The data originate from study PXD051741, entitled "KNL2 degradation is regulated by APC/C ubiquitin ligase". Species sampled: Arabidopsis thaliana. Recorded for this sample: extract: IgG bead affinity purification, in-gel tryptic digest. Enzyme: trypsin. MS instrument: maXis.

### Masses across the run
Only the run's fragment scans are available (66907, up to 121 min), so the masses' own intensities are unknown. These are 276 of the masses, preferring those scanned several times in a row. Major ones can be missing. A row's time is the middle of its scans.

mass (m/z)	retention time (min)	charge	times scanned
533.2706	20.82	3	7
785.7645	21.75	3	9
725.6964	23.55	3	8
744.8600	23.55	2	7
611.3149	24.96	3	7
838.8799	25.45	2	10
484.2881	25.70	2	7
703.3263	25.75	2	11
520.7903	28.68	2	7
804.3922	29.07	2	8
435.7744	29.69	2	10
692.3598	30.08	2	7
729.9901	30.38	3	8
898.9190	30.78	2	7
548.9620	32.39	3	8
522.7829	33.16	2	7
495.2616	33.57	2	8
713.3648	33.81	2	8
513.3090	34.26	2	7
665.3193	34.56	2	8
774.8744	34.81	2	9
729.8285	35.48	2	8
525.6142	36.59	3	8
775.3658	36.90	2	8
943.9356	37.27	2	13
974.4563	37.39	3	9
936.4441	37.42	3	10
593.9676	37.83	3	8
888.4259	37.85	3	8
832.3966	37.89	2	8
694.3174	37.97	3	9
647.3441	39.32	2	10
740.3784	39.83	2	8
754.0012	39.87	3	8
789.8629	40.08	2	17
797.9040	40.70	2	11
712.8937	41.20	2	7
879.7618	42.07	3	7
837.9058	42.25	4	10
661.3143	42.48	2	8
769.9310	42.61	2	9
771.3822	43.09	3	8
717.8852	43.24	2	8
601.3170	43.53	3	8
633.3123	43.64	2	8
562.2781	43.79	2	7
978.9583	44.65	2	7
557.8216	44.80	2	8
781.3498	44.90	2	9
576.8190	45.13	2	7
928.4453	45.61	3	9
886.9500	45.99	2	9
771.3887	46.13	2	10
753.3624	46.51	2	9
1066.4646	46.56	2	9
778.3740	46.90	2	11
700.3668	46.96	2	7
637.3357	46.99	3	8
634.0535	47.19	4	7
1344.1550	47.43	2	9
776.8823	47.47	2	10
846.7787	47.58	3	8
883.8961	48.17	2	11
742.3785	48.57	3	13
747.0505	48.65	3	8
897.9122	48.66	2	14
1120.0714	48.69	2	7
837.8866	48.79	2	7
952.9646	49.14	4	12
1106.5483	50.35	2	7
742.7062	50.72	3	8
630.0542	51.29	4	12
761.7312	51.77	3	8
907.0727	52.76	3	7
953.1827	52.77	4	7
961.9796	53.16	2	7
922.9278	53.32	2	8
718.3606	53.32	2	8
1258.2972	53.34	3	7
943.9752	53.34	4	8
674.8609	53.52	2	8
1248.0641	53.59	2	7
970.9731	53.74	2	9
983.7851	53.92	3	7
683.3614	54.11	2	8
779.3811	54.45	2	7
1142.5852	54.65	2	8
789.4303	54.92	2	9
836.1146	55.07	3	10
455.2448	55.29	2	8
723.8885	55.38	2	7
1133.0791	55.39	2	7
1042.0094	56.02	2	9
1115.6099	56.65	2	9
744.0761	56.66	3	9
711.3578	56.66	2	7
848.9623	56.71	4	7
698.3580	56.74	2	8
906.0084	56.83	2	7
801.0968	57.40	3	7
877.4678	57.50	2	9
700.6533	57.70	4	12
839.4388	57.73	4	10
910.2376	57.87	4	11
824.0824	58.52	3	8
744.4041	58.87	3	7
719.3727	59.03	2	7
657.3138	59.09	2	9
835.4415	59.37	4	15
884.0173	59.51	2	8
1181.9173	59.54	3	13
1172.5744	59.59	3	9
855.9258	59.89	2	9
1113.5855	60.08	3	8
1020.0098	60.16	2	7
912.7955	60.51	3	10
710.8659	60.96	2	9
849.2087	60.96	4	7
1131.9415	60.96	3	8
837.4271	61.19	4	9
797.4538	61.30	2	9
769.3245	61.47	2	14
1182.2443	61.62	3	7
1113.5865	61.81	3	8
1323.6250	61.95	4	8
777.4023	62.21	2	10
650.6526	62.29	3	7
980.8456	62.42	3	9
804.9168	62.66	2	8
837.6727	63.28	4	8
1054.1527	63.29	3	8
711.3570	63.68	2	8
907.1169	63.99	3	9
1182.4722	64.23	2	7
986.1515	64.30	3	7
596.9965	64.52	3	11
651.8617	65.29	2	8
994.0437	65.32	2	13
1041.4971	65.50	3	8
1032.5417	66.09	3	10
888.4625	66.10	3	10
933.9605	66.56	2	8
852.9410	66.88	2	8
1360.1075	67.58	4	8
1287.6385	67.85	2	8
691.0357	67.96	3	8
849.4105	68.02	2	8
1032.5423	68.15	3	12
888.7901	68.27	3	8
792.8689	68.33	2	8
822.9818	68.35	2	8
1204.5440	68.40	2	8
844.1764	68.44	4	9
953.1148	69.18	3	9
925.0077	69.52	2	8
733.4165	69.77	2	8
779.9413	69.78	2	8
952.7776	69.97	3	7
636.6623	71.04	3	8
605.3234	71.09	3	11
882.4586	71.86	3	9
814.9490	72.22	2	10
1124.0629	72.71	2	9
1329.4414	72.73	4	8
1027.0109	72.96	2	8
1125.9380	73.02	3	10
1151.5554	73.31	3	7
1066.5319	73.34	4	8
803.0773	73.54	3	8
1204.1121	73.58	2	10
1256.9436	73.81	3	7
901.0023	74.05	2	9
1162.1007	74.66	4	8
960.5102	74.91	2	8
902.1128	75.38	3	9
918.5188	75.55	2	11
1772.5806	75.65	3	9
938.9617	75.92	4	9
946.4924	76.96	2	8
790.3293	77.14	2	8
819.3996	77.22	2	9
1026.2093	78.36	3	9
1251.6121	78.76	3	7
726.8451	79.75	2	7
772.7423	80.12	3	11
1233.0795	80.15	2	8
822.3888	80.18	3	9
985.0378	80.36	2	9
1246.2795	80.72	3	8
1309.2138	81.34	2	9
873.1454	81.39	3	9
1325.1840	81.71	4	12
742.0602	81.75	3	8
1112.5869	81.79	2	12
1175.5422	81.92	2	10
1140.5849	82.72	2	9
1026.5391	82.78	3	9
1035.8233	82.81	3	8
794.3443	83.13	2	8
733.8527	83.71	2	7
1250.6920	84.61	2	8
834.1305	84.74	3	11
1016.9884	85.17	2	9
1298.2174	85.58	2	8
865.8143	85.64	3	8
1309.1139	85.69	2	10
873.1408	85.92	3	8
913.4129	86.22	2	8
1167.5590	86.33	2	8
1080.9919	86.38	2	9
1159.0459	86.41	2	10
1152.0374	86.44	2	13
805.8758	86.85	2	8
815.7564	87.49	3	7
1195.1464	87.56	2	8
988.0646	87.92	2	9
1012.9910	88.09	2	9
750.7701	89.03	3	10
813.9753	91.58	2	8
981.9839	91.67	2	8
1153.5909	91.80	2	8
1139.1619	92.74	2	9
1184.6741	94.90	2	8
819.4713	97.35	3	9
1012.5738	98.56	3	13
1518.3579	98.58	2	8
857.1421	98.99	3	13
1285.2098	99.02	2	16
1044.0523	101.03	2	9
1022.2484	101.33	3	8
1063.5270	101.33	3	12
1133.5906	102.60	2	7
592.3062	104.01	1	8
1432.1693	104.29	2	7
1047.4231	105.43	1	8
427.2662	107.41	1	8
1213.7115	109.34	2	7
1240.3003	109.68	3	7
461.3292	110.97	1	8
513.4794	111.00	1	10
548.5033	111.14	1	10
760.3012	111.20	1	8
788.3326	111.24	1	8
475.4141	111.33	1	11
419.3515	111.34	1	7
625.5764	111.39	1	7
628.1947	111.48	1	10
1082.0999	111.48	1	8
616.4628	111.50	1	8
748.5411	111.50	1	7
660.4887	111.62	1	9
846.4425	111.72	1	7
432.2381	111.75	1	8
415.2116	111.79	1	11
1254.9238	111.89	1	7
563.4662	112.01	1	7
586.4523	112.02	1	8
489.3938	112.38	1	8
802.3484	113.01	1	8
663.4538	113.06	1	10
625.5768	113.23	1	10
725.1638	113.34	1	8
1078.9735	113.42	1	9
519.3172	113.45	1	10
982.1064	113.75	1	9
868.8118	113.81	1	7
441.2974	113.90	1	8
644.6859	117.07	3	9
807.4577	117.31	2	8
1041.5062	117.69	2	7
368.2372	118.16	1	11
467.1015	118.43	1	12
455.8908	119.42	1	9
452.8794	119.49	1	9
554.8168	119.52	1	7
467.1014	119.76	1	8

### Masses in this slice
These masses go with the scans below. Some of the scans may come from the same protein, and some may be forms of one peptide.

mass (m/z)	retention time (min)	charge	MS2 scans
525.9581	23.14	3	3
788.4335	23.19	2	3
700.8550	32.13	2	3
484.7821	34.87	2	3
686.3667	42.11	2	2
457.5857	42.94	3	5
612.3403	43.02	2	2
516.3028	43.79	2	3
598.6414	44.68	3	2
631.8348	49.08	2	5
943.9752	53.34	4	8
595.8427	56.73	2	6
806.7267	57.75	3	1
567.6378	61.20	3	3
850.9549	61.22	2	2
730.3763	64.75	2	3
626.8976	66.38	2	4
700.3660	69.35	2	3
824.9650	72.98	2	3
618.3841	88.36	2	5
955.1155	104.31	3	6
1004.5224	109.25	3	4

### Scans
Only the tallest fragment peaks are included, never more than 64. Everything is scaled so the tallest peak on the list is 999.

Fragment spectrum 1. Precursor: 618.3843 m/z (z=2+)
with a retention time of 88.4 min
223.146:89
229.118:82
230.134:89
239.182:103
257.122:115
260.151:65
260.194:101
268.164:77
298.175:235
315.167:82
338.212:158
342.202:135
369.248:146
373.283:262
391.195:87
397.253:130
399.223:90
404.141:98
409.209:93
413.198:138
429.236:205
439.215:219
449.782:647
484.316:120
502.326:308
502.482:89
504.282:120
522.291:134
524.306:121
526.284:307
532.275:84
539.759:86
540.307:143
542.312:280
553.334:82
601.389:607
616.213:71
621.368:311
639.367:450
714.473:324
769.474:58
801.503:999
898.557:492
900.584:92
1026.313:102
Proposed sequence: (-17.03)-QLLPSIVELLK
Certainty: 99%
Lower-ranked matches: none in contention
From: hypothetical protein (AT9943_LOCUS8433, A0A7G2EF98)
Ion assignments: y2 = 260.194 | y3 = 373.283 | y4 = 502.326 | y5 = 601.389 | y6 = 714.473 | y7 = 801.503 | y8 = 898.557 | y8++ = 449.782 | b5 = 522.291 | y4-H2O = 484.316 | b5-H2O = 504.282 | VE internal = 229.118 | LPS internal = 298.175 | IVE internal = 342.202 | SIVE internal = 429.236 | PSIVE internal = 526.284 | PSIVEL internal = 639.367

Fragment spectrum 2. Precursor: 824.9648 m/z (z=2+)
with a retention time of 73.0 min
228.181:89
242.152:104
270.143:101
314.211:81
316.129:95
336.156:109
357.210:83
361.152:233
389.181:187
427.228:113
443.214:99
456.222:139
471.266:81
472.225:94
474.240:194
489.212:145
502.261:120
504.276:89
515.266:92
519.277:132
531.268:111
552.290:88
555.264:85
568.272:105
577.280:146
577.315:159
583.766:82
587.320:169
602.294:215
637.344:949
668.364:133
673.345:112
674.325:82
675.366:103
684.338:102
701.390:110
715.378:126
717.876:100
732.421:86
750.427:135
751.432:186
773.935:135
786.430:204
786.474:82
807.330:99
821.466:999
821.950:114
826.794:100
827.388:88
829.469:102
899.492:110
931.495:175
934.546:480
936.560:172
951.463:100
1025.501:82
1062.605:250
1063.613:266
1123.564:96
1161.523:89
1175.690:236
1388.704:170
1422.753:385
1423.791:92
Proposed sequence: LISC(+57.02)LQLALPFFAR
Certainty: 99%
Lower-ranked matches: none in contention
From: hypothetical protein (AT9943_LOCUS8433, A0A7G2EF98)
Ion assignments: y5 = 637.344 | y6 = 750.427 | y7 = 821.466 | y8 = 934.546 | y9 = 1062.605 | y10 = 1175.690 | y11++ = 668.364 | y12 = 1422.753 | b4 = 474.240 | b5 = 587.320 | b6 = 715.378 | b8 = 899.492 | b4-H2O = 456.222 | LQ internal = 242.152 | ISC(+57.02) internal = 361.152 | SC(+57.02)LQ internal = 489.212 | C(+57.02)LQL internal = 515.266 | y9 13C = 1063.613

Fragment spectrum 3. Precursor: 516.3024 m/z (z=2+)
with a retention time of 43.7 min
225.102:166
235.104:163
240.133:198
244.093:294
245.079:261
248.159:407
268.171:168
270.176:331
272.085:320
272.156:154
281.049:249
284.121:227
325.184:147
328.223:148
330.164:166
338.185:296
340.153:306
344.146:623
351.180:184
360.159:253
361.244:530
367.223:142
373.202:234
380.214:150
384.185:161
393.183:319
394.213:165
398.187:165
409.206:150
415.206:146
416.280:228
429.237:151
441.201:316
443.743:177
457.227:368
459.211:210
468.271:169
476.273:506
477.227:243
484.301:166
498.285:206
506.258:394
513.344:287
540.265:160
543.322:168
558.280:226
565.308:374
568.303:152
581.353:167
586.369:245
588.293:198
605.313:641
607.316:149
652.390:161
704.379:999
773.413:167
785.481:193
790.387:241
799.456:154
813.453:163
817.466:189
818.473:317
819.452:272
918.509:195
Proposed sequence: LTIVEDLTK
Certainty: 99%
Lower-ranked matches: none in contention
From: hypothetical protein (AT9943_LOCUS8433, A0A7G2EF98)
Ion assignments: y2 = 248.159 | y3 = 361.244 | y4 = 476.273 | y5 = 605.313 | y6 = 704.379 | y7 = 817.466 | y8 = 918.509 | b3 = 328.223 | y5-NH3 = 588.293 | y7-H2O = 799.456 | DLT internal = 330.164 | VED internal = 344.146 | IVED internal = 457.227 | EDLT internal = 459.211

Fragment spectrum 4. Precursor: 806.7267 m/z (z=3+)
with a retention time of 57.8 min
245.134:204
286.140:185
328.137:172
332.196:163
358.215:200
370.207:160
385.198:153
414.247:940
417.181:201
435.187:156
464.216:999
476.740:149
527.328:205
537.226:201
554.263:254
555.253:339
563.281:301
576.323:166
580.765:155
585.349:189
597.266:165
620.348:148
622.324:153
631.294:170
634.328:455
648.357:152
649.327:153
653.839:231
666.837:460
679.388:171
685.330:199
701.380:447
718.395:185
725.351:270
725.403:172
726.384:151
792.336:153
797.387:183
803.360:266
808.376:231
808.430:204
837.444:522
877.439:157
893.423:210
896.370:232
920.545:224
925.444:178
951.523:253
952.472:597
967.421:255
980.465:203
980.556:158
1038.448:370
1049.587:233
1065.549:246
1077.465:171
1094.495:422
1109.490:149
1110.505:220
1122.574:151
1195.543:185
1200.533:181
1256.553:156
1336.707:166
Proposed sequence: PAGNDVIGIDLGTTNSC(+57.02)VAVMEGK
Certainty: 99%
Lower-ranked matches: none in contention
From: Heat shock 70 kDa protein 10, mitochondrial (HSP70-10, Q9LDZ0)
Ion assignments: y4 = 464.216 | y5 = 563.281 | y6 = 634.328 | y8 = 893.423 | y9 = 980.465 | y10 = 1094.495 | y11 = 1195.543 | b6 = 554.263 | b9 = 837.444 | b10 = 952.472 | b11 = 1065.549 | b12 = 1122.574 | y10-NH3 = 1077.465 | b6-NH3 = 537.226 | b7-H2O = 649.327 | GID internal = 286.140 | VMEG internal = 417.181

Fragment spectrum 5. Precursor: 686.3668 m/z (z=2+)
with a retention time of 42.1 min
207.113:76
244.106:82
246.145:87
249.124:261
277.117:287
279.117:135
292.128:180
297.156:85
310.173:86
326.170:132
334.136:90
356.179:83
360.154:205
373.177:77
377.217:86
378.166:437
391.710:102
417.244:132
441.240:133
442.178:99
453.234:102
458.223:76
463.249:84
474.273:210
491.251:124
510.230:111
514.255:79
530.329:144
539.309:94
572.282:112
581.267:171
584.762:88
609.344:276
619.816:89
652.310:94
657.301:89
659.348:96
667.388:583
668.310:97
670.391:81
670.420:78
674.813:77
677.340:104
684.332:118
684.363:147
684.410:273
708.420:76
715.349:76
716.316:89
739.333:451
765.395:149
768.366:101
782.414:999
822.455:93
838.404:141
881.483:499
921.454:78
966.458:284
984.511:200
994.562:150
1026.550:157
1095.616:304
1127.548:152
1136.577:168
Proposed sequence: FETLVN(+0.98)HLIER
Certainty: 99%
Lower-ranked matches: none in contention
From: Heat shock 70 kDa protein 10, mitochondrial (HSP70-10, Q9LDZ0)
Ion assignments: y3 = 417.244 | y4 = 530.329 | y5 = 667.388 | y6 = 782.414 | y6++ = 391.710 | y7 = 881.483 | y8 = 994.562 | y9 = 1095.616 | b2 = 277.117 | b3 = 378.166 | b4 = 491.251 | y6-NH3 = 765.395 | y9-H2O++ = 539.309 | b3-H2O = 360.154 | a2 = 249.124

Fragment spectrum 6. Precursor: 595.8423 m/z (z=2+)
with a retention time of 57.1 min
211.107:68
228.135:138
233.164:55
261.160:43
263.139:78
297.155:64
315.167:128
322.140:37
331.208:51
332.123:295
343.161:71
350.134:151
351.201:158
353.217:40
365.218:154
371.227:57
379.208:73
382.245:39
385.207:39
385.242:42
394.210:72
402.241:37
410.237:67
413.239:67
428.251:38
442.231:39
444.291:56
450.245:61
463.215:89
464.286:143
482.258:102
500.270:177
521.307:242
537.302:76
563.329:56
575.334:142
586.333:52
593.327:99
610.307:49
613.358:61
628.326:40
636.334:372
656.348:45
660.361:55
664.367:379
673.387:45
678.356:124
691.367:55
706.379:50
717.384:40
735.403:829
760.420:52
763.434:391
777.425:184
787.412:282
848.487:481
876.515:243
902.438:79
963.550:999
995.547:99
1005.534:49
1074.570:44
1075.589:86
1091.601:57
Proposed sequence: VQSIVAEIFGK
Certainty: 99%
Lower-ranked matches: none in contention
From: Heat shock 70 kDa protein 10, mitochondrial (HSP70-10, Q9LDZ0)
Ion assignments: y3 = 351.201 | y4 = 464.286 | y5 = 593.327 | y6 = 664.367 | y7 = 763.434 | y8 = 876.515 | y9 = 963.550 | y10 = 1091.601 | b2 = 228.135 | b3 = 315.167 | b4 = 428.251 | y10-NH3 = 1074.570 | y10-H2O++ = 537.302 | b2-NH3 = 211.107 | b3-H2O = 297.155 | b4-H2O = 410.237 | SIVA internal = 371.227 | IVAE internal = 413.239

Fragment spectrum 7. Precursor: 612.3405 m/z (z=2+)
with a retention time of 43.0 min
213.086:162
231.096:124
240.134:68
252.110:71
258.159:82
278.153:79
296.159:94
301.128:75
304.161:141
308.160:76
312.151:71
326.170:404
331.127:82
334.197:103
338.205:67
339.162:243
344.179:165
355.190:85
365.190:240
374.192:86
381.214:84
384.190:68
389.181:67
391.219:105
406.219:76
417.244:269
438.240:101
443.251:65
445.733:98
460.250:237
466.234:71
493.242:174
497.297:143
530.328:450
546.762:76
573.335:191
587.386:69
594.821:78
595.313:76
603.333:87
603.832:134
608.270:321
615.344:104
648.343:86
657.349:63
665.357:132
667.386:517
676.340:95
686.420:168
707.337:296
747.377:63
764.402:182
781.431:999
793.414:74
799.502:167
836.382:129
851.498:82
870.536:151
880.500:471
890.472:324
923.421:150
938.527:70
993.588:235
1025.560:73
Against scan 5, the neutral mass is about 148.05 Da lighter. Shared peaks include scan 5's y3, y4 and y5.
Proposed sequence: ETLVNHLIER
Certainty: 99%
Lower-ranked matches: none in contention
From: Heat shock 70 kDa protein 10, mitochondrial (HSP70-10, Q9LDZ0)
Ion assignments: y2 = 304.161 | y3 = 417.244 | y4 = 530.328 | y5 = 667.386 | y5++ = 334.197 | y6 = 781.431 | y6++ = 391.219 | y7 = 880.500 | y8 = 993.588 | y8++ = 497.297 | b2 = 231.096 | b3 = 344.179 | b4 = 443.251 | y6-NH3 = 764.402 | b2-H2O = 213.086 | b3-H2O = 326.170 | b6-H2O = 676.340 | b6-NH3++ = 339.162 | prec-H2O++ = 603.333 | prec-NH3++ = 603.832 | NH internal = 252.110 | NHL internal = 365.190

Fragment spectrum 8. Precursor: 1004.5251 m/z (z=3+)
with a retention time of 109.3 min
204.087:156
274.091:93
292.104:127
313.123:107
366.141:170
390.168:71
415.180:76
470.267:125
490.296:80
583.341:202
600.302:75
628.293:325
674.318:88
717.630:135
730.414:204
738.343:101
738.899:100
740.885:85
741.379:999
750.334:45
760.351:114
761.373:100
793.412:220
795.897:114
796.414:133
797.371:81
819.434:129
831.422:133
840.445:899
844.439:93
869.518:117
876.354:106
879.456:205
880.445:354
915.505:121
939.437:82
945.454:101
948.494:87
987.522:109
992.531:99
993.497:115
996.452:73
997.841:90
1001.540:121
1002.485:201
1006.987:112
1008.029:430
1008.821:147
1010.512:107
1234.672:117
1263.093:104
Proposed sequence: EGLIAVFDLGGGTFDVSVLEISNGVFEVK
Certainty: 60%
Lower-ranked matches: none in contention
From: Heat shock 70 kDa protein 10, mitochondrial (HSP70-10, Q9LDZ0), if the peptide is right
Ion assignments: y8 = 879.456 | y9 = 992.531 | y11 = 1234.672 | b6 = 583.341 | b7 = 730.414

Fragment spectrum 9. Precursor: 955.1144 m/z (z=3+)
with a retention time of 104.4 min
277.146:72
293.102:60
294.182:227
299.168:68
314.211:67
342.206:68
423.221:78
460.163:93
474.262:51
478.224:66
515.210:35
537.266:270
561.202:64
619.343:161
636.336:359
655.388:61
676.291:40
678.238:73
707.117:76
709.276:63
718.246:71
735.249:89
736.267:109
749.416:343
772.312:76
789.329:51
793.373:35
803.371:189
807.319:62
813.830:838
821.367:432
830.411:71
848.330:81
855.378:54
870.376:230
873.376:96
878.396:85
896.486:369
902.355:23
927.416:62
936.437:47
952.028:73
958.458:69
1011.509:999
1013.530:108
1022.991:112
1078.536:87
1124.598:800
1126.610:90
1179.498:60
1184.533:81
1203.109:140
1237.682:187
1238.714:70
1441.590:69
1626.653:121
Proposed sequence: ATN(+0.98)GDTFLGGEDFDNALLDFLVNEFK
Certainty: 90%
Lower-ranked matches: none in contention
From: Heat shock 70 kDa protein 10, mitochondrial (HSP70-10, Q9LDZ0)
Ion assignments: y2 = 294.182 | y3 = 423.221 | y4 = 537.266 | y5 = 636.336 | y6 = 749.416 | y7 = 896.486 | y8 = 1011.509 | y9 = 1124.598 | y10 = 1237.682 | y10++ = 619.343 | y19++ = 1078.536 | b5 = 460.163 | b8 = 821.367 | b9 = 878.396 | b12 = 1179.498 | b14 = 1441.590 | b16 = 1626.653 | b8-H2O = 803.371 | a8 = 793.373

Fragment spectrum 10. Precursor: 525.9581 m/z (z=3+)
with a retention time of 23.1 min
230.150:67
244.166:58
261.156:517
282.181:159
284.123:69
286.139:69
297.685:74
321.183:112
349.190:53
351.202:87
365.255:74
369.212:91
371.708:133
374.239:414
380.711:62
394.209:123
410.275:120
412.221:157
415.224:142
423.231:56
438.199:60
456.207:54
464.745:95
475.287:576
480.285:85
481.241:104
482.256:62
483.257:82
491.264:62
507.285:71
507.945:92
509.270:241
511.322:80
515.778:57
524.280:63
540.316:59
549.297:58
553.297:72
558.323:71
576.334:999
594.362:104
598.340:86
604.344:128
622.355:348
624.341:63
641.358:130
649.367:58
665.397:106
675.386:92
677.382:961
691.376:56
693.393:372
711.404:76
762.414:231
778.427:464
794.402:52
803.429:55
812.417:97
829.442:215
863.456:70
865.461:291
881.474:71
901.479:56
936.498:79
Proposed sequence: EATKPLASTTTTIGGK
Certainty: 99%
Lower-ranked matches: none in contention
From: hypothetical protein (AT9943_LOCUS8433, A0A7G2EF98)
Ion assignments: y3 = 261.156 | y4 = 374.239 | y5 = 475.287 | y6 = 576.334 | y7 = 677.382 | y8 = 778.427 | y9 = 865.461 | y10 = 936.498 | b7 = 711.404 | y6-H2O = 558.323 | y8-H2O++ = 380.711 | b3-H2O = 284.123 | b4-H2O = 412.221 | b5-H2O = 509.270 | b6-H2O = 622.355 | b7-H2O = 693.393 | b9-H2O = 881.474 | TK internal = 230.150 | PLA internal = 282.181 | PLAS internal = 369.212 | KPLA internal = 410.275

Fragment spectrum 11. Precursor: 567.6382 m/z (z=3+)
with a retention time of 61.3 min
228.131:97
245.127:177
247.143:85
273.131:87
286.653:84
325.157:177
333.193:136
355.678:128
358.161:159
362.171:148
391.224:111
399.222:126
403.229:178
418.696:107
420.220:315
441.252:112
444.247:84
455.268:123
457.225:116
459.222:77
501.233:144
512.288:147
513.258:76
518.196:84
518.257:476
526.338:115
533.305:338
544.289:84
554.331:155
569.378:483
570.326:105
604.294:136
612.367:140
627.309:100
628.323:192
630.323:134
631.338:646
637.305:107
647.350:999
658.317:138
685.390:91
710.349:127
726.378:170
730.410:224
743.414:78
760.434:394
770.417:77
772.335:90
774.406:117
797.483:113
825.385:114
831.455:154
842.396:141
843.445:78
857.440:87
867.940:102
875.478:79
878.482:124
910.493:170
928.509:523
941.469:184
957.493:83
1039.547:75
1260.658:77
Proposed sequence: VPPFIGDTNLNLSWK
Certainty: 99%
Lower-ranked matches: none in contention
From: hypothetical protein (AT9943_LOCUS8433, A0A7G2EF98)
Ion assignments: y2 = 333.193 | y3 = 420.220 | y4 = 533.305 | y5 = 647.350 | y6 = 760.434 | y11 = 1260.658 | b4 = 441.252 | b5 = 554.331 | b7 = 726.378 | b9 = 941.469 | y5-NH3 = 630.323 | y6-NH3 = 743.414 | y7-NH3 = 857.440 | a5 = 526.338 | PPFIG internal = 512.288 | PPFIGD internal = 627.309

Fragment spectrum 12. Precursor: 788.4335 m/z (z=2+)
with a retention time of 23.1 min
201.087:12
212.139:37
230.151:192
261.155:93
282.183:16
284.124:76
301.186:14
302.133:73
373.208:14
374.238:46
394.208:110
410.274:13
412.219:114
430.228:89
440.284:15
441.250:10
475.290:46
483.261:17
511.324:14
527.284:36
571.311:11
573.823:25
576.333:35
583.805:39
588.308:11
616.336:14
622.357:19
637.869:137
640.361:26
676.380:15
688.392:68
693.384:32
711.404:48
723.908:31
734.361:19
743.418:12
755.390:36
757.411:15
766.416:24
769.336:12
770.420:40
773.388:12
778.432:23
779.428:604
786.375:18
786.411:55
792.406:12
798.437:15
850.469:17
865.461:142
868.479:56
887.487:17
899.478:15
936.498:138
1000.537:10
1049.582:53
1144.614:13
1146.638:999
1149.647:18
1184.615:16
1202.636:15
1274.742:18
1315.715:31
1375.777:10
The same neutral mass as scan 10, at another charge and at about the same time. Recurring here: scan 10's b7, y3, y4, y5, y6, y8, y9 and y10.
Proposed sequence: EATKPLASTTTTIGGK
Certainty: 99%
Lower-ranked matches: none in contention
From: hypothetical protein (AT9943_LOCUS8433, A0A7G2EF98)
Ion assignments: y3 = 261.155 | y4 = 374.238 | y5 = 475.290 | y6 = 576.333 | y8 = 778.432 | y9 = 865.461 | y10 = 936.498 | y11 = 1049.582 | y12 = 1146.638 | y12++ = 573.823 | y13 = 1274.742 | y13++ = 637.869 | y14 = 1375.777 | y14++ = 688.392 | y15++ = 723.908 | b2 = 201.087 | b3 = 302.133 | b4 = 430.228 | b5 = 527.284 | b6 = 640.361 | b7 = 711.404 | b8 = 798.437 | b9 = 899.478 | b10 = 1000.537 | b12 = 1202.636 | b13 = 1315.715 | b3-H2O = 284.124 | b4-H2O = 412.219 | b6-H2O = 622.357 | b7-H2O = 693.384 | b12-H2O = 1184.615 | prec-H2O++ = 779.428 | TK-H2O internal = 212.139 | TK internal = 230.151 | PLA internal = 282.183 | ATK internal = 301.186 | LAST internal = 373.208 | KPLA internal = 410.274 | TKPL internal = 440.284 | PLASTT internal = 571.311

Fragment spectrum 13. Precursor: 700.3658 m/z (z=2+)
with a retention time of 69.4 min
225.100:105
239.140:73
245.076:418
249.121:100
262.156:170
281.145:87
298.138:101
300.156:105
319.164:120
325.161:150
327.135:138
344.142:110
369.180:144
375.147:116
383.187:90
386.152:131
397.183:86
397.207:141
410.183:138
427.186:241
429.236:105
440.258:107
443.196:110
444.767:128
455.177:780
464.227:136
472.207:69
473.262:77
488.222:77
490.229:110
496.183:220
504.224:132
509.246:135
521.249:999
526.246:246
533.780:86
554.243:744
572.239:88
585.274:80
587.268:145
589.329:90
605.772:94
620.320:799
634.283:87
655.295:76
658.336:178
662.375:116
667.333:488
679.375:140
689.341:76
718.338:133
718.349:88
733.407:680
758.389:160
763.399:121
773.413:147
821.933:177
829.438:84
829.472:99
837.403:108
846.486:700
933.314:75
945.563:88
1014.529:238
Proposed sequence: EVDE(-18.01)VLLVGGMTR
Certainty: 55%
Lower-ranked matches: E(-18.01)VDEVLLVGGMTR [15%]; EVD(-18.01)EVLLVGGMTR [15%]
From: Heat shock 70 kDa protein 10, mitochondrial (HSP70-10, Q9LDZ0) (or a close relative)
Ion assignments for the leading candidate: y4 = 464.227 | y5 = 521.249 | y6 = 620.320 | y7 = 733.407 | y8 = 846.486 | y9 = 945.563 | b3 = 344.142 | b4 = 455.177 | b5 = 554.243 | b6 = 667.333 | y5-NH3 = 504.224 | y8-NH3 = 829.472

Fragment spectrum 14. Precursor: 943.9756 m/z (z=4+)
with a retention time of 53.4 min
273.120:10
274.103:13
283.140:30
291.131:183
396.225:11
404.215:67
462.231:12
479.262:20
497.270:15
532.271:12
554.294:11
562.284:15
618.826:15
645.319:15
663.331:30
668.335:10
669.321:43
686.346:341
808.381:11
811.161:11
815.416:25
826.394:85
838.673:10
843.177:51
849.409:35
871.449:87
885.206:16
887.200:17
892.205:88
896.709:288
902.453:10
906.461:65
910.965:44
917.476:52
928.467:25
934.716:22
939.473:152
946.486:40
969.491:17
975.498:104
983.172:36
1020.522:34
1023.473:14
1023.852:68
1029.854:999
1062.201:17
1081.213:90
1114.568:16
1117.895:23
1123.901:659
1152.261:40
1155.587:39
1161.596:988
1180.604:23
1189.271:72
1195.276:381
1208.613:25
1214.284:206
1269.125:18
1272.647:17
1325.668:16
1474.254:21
Proposed sequence: no confident match

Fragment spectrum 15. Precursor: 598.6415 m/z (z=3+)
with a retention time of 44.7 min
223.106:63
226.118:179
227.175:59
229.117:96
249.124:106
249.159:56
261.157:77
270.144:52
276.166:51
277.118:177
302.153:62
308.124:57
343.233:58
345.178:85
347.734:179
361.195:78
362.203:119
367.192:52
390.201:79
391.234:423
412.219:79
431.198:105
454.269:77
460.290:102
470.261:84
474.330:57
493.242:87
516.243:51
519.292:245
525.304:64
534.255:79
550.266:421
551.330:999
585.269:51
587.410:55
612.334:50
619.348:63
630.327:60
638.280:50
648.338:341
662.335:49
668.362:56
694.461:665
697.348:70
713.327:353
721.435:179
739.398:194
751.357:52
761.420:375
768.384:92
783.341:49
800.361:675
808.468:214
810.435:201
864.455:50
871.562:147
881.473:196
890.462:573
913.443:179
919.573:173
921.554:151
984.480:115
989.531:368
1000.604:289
Proposed sequence: IINEPTAAALSYGMTNK
Certainty: 99%
Lower-ranked matches: none in contention
From: Heat shock 70 kDa protein 10, mitochondrial (HSP70-10, Q9LDZ0)
Ion assignments: y2 = 261.157 | y3 = 362.203 | y4 = 493.242 | y5 = 550.266 | y6 = 713.327 | y7 = 800.361 | y8 = 913.443 | y9 = 984.480 | b2 = 227.175 | b4 = 470.261 | b6 = 668.362 | b7 = 739.398 | b8 = 810.435 | b9 = 881.473 | y3-NH3 = 345.178 | y7-NH3 = 783.341 | PTA internal = 270.144 | SYG internal = 308.124 | PTAAA internal = 412.219 | PTAAAL internal = 525.304

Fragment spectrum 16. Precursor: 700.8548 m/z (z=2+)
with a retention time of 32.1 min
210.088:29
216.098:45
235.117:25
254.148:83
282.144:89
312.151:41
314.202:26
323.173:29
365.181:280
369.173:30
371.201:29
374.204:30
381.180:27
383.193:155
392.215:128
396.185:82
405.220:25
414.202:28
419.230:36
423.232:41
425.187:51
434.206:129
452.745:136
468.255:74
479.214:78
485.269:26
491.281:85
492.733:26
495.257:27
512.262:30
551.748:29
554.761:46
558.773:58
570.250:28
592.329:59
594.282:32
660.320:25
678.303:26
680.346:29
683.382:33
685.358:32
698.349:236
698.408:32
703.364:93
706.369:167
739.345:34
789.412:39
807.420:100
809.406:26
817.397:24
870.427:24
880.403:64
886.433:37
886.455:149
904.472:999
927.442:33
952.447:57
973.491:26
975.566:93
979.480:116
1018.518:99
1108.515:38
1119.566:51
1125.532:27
Proposed sequence: (-17.03)-QAVTNPTNTVSGTK
Certainty: 99%
Lower-ranked matches: none in contention
From: Heat shock 70 kDa protein 10, mitochondrial (HSP70-10, Q9LDZ0)
Ion assignments: y4 = 392.215 | y5 = 491.281 | y6 = 592.329 | y7 = 706.369 | y8 = 807.420 | y9 = 904.472 | y9++ = 452.745 | y10 = 1018.518 | y11 = 1119.566 | b3 = 282.144 | b4 = 383.193 | b6 = 594.282 | y4-H2O = 374.204 | y8-H2O = 789.412 | y9-H2O = 886.455 | b4-H2O = 365.181 | b7-NH3 = 678.303 | a3 = 254.148 | TN internal = 216.098

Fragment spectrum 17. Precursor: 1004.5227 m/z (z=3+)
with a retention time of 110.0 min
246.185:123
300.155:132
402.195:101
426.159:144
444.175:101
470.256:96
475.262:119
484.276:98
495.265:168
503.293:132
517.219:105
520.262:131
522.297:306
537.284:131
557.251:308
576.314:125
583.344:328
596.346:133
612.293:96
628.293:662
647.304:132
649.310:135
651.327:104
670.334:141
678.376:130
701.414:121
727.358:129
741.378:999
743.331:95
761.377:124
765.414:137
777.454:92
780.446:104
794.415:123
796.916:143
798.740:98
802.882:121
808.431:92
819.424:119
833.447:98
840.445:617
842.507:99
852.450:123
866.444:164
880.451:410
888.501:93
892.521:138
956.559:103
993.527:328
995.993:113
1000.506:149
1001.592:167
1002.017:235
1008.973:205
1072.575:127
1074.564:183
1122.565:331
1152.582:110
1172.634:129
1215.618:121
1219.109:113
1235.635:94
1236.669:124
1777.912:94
Proposed sequence: EGLIAVFDLGGGTFDVSVLEISNGVFEVK
Certainty: 50%
Lower-ranked matches: none in contention
From: Heat shock 70 kDa protein 10, mitochondrial (HSP70-10, Q9LDZ0), if the peptide is right
Ion assignments: y2 = 246.185 | y4 = 522.297 | y6 = 678.376 | b3 = 300.155 | b5 = 484.276 | b6 = 583.344 | b11 = 1072.575 | b18 = 1777.912

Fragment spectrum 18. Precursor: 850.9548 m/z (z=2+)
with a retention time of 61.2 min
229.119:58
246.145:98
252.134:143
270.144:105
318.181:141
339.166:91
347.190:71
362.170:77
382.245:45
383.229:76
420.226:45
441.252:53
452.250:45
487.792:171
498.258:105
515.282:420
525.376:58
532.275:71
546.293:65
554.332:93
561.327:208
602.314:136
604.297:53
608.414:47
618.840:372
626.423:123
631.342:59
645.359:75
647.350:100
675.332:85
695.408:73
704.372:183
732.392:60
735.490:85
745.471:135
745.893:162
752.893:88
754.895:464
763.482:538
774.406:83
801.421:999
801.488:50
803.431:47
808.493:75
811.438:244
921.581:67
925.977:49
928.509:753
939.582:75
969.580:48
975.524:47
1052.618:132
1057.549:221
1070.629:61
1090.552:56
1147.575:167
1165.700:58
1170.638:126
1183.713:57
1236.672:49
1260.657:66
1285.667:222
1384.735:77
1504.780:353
The same neutral mass as scan 11, in a different charge state and at about the same time. The peaks in common include scan 11's b4, b5, y3, y5 and y11.
Proposed sequence: VPPFIGDTNLNLSWK
Certainty: 99%
Lower-ranked matches: none in contention
From: hypothetical protein (AT9943_LOCUS8433, A0A7G2EF98)
Ion assignments: y3 = 420.226 | y5 = 647.350 | y8 = 975.524 | y9 = 1090.552 | y10 = 1147.575 | y11 = 1260.657 | y12++ = 704.372 | y13 = 1504.780 | y13++ = 752.893 | y14++ = 801.421 | b4 = 441.252 | b5 = 554.332
Likely interfering peptide: AVFVDLEPTVIDEVR/2 at m/z 851.46, with b3 = 318.181 | b5 = 532.275 | y5 = 631.342 | b6 = 645.359 | b7 = 774.406 | y8 = 928.509 | y9 = 1057.549 | y10 = 1170.638 | y11 = 1285.667 | y12 = 1384.735

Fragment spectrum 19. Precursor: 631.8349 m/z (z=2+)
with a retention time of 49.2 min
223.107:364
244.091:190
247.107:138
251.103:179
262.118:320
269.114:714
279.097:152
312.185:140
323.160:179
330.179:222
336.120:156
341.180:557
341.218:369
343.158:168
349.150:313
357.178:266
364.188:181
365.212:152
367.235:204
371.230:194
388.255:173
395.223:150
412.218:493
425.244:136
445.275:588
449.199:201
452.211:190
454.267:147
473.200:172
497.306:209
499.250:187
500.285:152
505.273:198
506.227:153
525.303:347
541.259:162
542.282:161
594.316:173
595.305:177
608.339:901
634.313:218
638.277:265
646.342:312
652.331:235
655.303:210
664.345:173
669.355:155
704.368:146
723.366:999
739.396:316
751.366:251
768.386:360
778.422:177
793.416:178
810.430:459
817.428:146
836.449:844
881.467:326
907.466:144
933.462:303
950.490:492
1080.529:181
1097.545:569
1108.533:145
Relative to scan 15, this peptide measures about 531.25 Da lighter. Shared peaks include scan 15's b7, b8 and b9. Shifted by that mass: scan 15's y7 to 269.114 (y2 here).
Proposed sequence: IINEPTAAALSY
Certainty: 99%
Lower-ranked matches: none in contention
From: Heat shock 70 kDa protein 10, mitochondrial (HSP70-10, Q9LDZ0) (or a close relative)
Ion assignments: y2 = 269.114 | y6 = 595.305 | y8 = 793.416 | b3 = 341.218 | b7 = 739.396 | b8 = 810.430 | b9 = 881.467 | y2-H2O = 251.103 | y3-H2O = 364.188

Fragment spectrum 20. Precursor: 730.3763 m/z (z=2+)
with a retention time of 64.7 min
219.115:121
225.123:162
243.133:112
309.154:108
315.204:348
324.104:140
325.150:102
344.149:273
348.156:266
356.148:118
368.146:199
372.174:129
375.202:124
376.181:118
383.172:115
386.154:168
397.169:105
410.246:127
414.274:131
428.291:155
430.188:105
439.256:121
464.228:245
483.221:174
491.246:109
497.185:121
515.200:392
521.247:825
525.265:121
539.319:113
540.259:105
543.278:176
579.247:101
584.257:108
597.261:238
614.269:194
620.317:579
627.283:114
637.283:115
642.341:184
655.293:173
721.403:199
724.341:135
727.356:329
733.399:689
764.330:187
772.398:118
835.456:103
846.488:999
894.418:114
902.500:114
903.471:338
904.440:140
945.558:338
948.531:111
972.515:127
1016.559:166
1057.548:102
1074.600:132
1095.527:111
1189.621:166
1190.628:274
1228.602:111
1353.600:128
Proposed sequence: (+42.01)-EVDEVLLVGGMTR
Certainty: 90%
Lower-ranked matches: none in contention
From: Heat shock 70 kDa protein 10, mitochondrial (HSP70-10, Q9LDZ0) (or a close relative)
Ion assignments: y4 = 464.228 | y5 = 521.247 | y6 = 620.317 | y7 = 733.399 | y8 = 846.488 | y9 = 945.558 | y10 = 1074.600 | y11 = 1189.621 | b3 = 386.154 | b4 = 515.200 | b5 = 614.269 | b6 = 727.356 | b3-H2O = 368.146 | b4-H2O = 497.185 | a2 = 243.133

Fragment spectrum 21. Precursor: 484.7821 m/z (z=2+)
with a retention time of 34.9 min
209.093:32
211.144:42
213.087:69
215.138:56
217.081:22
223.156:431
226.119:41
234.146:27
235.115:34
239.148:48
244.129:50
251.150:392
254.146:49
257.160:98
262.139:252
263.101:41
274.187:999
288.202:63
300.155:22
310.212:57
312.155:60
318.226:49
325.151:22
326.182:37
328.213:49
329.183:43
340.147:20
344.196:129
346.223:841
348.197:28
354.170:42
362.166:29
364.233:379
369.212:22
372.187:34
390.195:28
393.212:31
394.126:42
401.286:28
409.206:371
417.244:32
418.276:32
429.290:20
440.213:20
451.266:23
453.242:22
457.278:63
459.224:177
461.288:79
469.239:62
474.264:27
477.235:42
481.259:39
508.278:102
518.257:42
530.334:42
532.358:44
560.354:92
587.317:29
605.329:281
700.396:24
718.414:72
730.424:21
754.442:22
Proposed sequence: HIIPVFDK
Certainty: 99%
Lower-ranked matches: none in contention
From: hypothetical protein (AT9943_LOCUS8433, A0A7G2EF98)
Ion assignments: y2 = 262.139 | y3 = 409.206 | y4 = 508.278 | y5 = 605.329 | y6 = 718.414 | b2 = 251.150 | b3 = 364.233 | b4 = 461.288 | b5 = 560.354 | y2-H2O = 244.129 | y5-H2O = 587.317 | y6-H2O = 700.396 | b3-H2O = 346.223 | a2 = 223.156 | a5 = 532.358 | IP internal = 211.144 | FD internal = 263.101 | IPV internal = 310.212 | PVF internal = 344.196 | IPVF internal = 457.278 | PVFD internal = 459.224

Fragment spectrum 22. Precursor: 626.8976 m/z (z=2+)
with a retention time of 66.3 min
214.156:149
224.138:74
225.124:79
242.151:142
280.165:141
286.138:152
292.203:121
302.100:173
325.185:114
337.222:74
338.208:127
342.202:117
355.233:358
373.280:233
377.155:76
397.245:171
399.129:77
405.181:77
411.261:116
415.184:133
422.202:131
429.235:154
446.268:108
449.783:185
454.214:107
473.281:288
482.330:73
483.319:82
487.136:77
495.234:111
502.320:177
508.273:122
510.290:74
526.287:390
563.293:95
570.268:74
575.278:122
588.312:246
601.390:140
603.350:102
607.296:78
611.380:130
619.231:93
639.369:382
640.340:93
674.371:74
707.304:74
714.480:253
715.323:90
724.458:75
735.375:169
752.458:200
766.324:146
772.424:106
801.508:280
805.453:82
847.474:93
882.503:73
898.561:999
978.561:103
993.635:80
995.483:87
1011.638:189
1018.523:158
Against scan 1, this peptide measures about 17.03 Da heavier. Shared peaks include that scan's y3, y4, y5, y6, y7, y8 and y8++.
Proposed sequence: QLLPSIVELLK
Certainty: 99%
Lower-ranked matches: none in contention
From: hypothetical protein (AT9943_LOCUS8433, A0A7G2EF98)
Ion assignments: y3 = 373.280 | y4 = 502.320 | y5 = 601.390 | y6 = 714.480 | y7 = 801.508 | y8 = 898.561 | y8++ = 449.783 | y9 = 1011.638 | b2 = 242.151 | b3 = 355.233 | y9-H2O = 993.635 | b2-H2O = 224.138 | b2-NH3 = 225.124 | b3-H2O = 337.222 | b3-NH3 = 338.208 | a2 = 214.156 | IVE internal = 342.202 | PSIV internal = 397.245 | LLPS internal = 411.261 | SIVE internal = 429.235 | PSIVE internal = 526.287 | PSIVEL internal = 639.369

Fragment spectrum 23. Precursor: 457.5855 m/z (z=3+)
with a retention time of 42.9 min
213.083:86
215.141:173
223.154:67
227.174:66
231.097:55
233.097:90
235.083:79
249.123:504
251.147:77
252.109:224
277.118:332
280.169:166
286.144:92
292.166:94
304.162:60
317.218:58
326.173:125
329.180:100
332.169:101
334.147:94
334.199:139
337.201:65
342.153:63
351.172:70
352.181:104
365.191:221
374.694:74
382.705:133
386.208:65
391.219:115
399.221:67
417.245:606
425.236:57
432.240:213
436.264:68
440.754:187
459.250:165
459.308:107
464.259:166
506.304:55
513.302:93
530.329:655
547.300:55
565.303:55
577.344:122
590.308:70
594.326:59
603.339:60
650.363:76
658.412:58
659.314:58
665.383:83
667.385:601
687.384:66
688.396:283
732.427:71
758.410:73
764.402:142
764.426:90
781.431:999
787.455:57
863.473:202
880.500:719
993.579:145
Compared with scan 5, this peptide measures about 0.98 Da lighter. Recurring here: that scan's b2, y3, y4 and y5. Shifted by that mass, divided by the ion's charge: scan 5's y6 to 781.431, y6++ to 391.219, y7 to 880.500, y8 to 993.579.
Proposed sequence: FETLVNHLIER
Certainty: 99%
Lower-ranked matches: none in contention
From: Heat shock 70 kDa protein 10, mitochondrial (HSP70-10, Q9LDZ0)
Ion assignments: y2 = 304.162 | y3 = 417.245 | y4 = 530.329 | y5 = 667.385 | y5++ = 334.199 | y6 = 781.431 | y6++ = 391.219 | y7 = 880.500 | y7++ = 440.754 | y8 = 993.579 | b2 = 277.118 | y4-NH3 = 513.302 | y5-NH3 = 650.363 | y6-NH3 = 764.402 | y6-NH3++ = 382.705 | y7-NH3 = 863.473 | y7-NH3++ = 432.240 | y10-H2O++ = 603.339 | a2 = 249.123 | LI internal = 227.174 | ET internal = 231.097 | NH internal = 252.109 | NHL internal = 365.191 | LVNH internal = 464.259

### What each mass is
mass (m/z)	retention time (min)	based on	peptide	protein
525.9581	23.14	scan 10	EATKPLASTTTTIGGK	hypothetical protein (A0A7G2EF98)
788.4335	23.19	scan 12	EATKPLASTTTTIGGK	hypothetical protein (A0A7G2EF98)
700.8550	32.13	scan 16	(-17.03)-QAVTNPTNTVSGTK	HSP70-10
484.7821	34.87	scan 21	HIIPVFDK	hypothetical protein (A0A7G2EF98)
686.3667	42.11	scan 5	FETLVN(+0.98)HLIER	HSP70-10
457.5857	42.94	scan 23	FETLVNHLIER	HSP70-10
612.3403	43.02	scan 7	ETLVNHLIER	HSP70-10
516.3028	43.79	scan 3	LTIVEDLTK	hypothetical protein (A0A7G2EF98)
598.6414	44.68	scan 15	IINEPTAAALSYGMTNK	HSP70-10
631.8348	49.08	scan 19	IINEPTAAALSY	HSP70-10 (or a close relative)
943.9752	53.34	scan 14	unknown	-
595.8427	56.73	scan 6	VQSIVAEIFGK	HSP70-10
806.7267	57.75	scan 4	PAGNDVIGIDLGTTNSC(+57.02)VAVMEGK	HSP70-10
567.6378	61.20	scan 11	VPPFIGDTNLNLSWK	hypothetical protein (A0A7G2EF98)
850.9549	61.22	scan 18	VPPFIGDTNLNLSWK	hypothetical protein (A0A7G2EF98)
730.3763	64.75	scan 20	(+42.01)-EVDEVLLVGGMTR	HSP70-10 (or a close relative)
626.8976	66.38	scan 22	QLLPSIVELLK	hypothetical protein (A0A7G2EF98)
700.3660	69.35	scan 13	EVDE(-18.01)VLLVGGMTR (site uncertain)	HSP70-10 (or a close relative)
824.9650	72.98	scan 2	LISC(+57.02)LQLALPFFAR	hypothetical protein (A0A7G2EF98)
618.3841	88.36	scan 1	(-17.03)-QLLPSIVELLK	hypothetical protein (A0A7G2EF98)
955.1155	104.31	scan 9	ATN(+0.98)GDTFLGGEDFDNALLDFLVNEFK	HSP70-10
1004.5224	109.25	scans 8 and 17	EGLIAVFDLGGGTFDVSVLEISNGVFEVK (uncertain)	HSP70-10, if the peptide is right

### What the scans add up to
- Scans 1, 2, 3, 10, 11, 12, 18, 21 and 22: 6 peptides of hypothetical protein (AT9943_LOCUS8433, A0A7G2EF98). These scans cover residues 255-268, 282-289, 316-326, 393-401 and 458-488 of its 1652 residues.
- Scans 4, 5, 6, 7, 9, 13, 15, 16, 19, 20 and 23: 9 peptides of Heat shock 70 kDa protein 10, mitochondrial (HSP70-10, Q9LDZ0). These scans cover residues 54-77, 112-125, 223-239, 269-294, 354-364, 382-394 and 398-408 of its 682 residues. 2 of the peptides could also come from a close relative. Scans 8 and 17 may belong here too.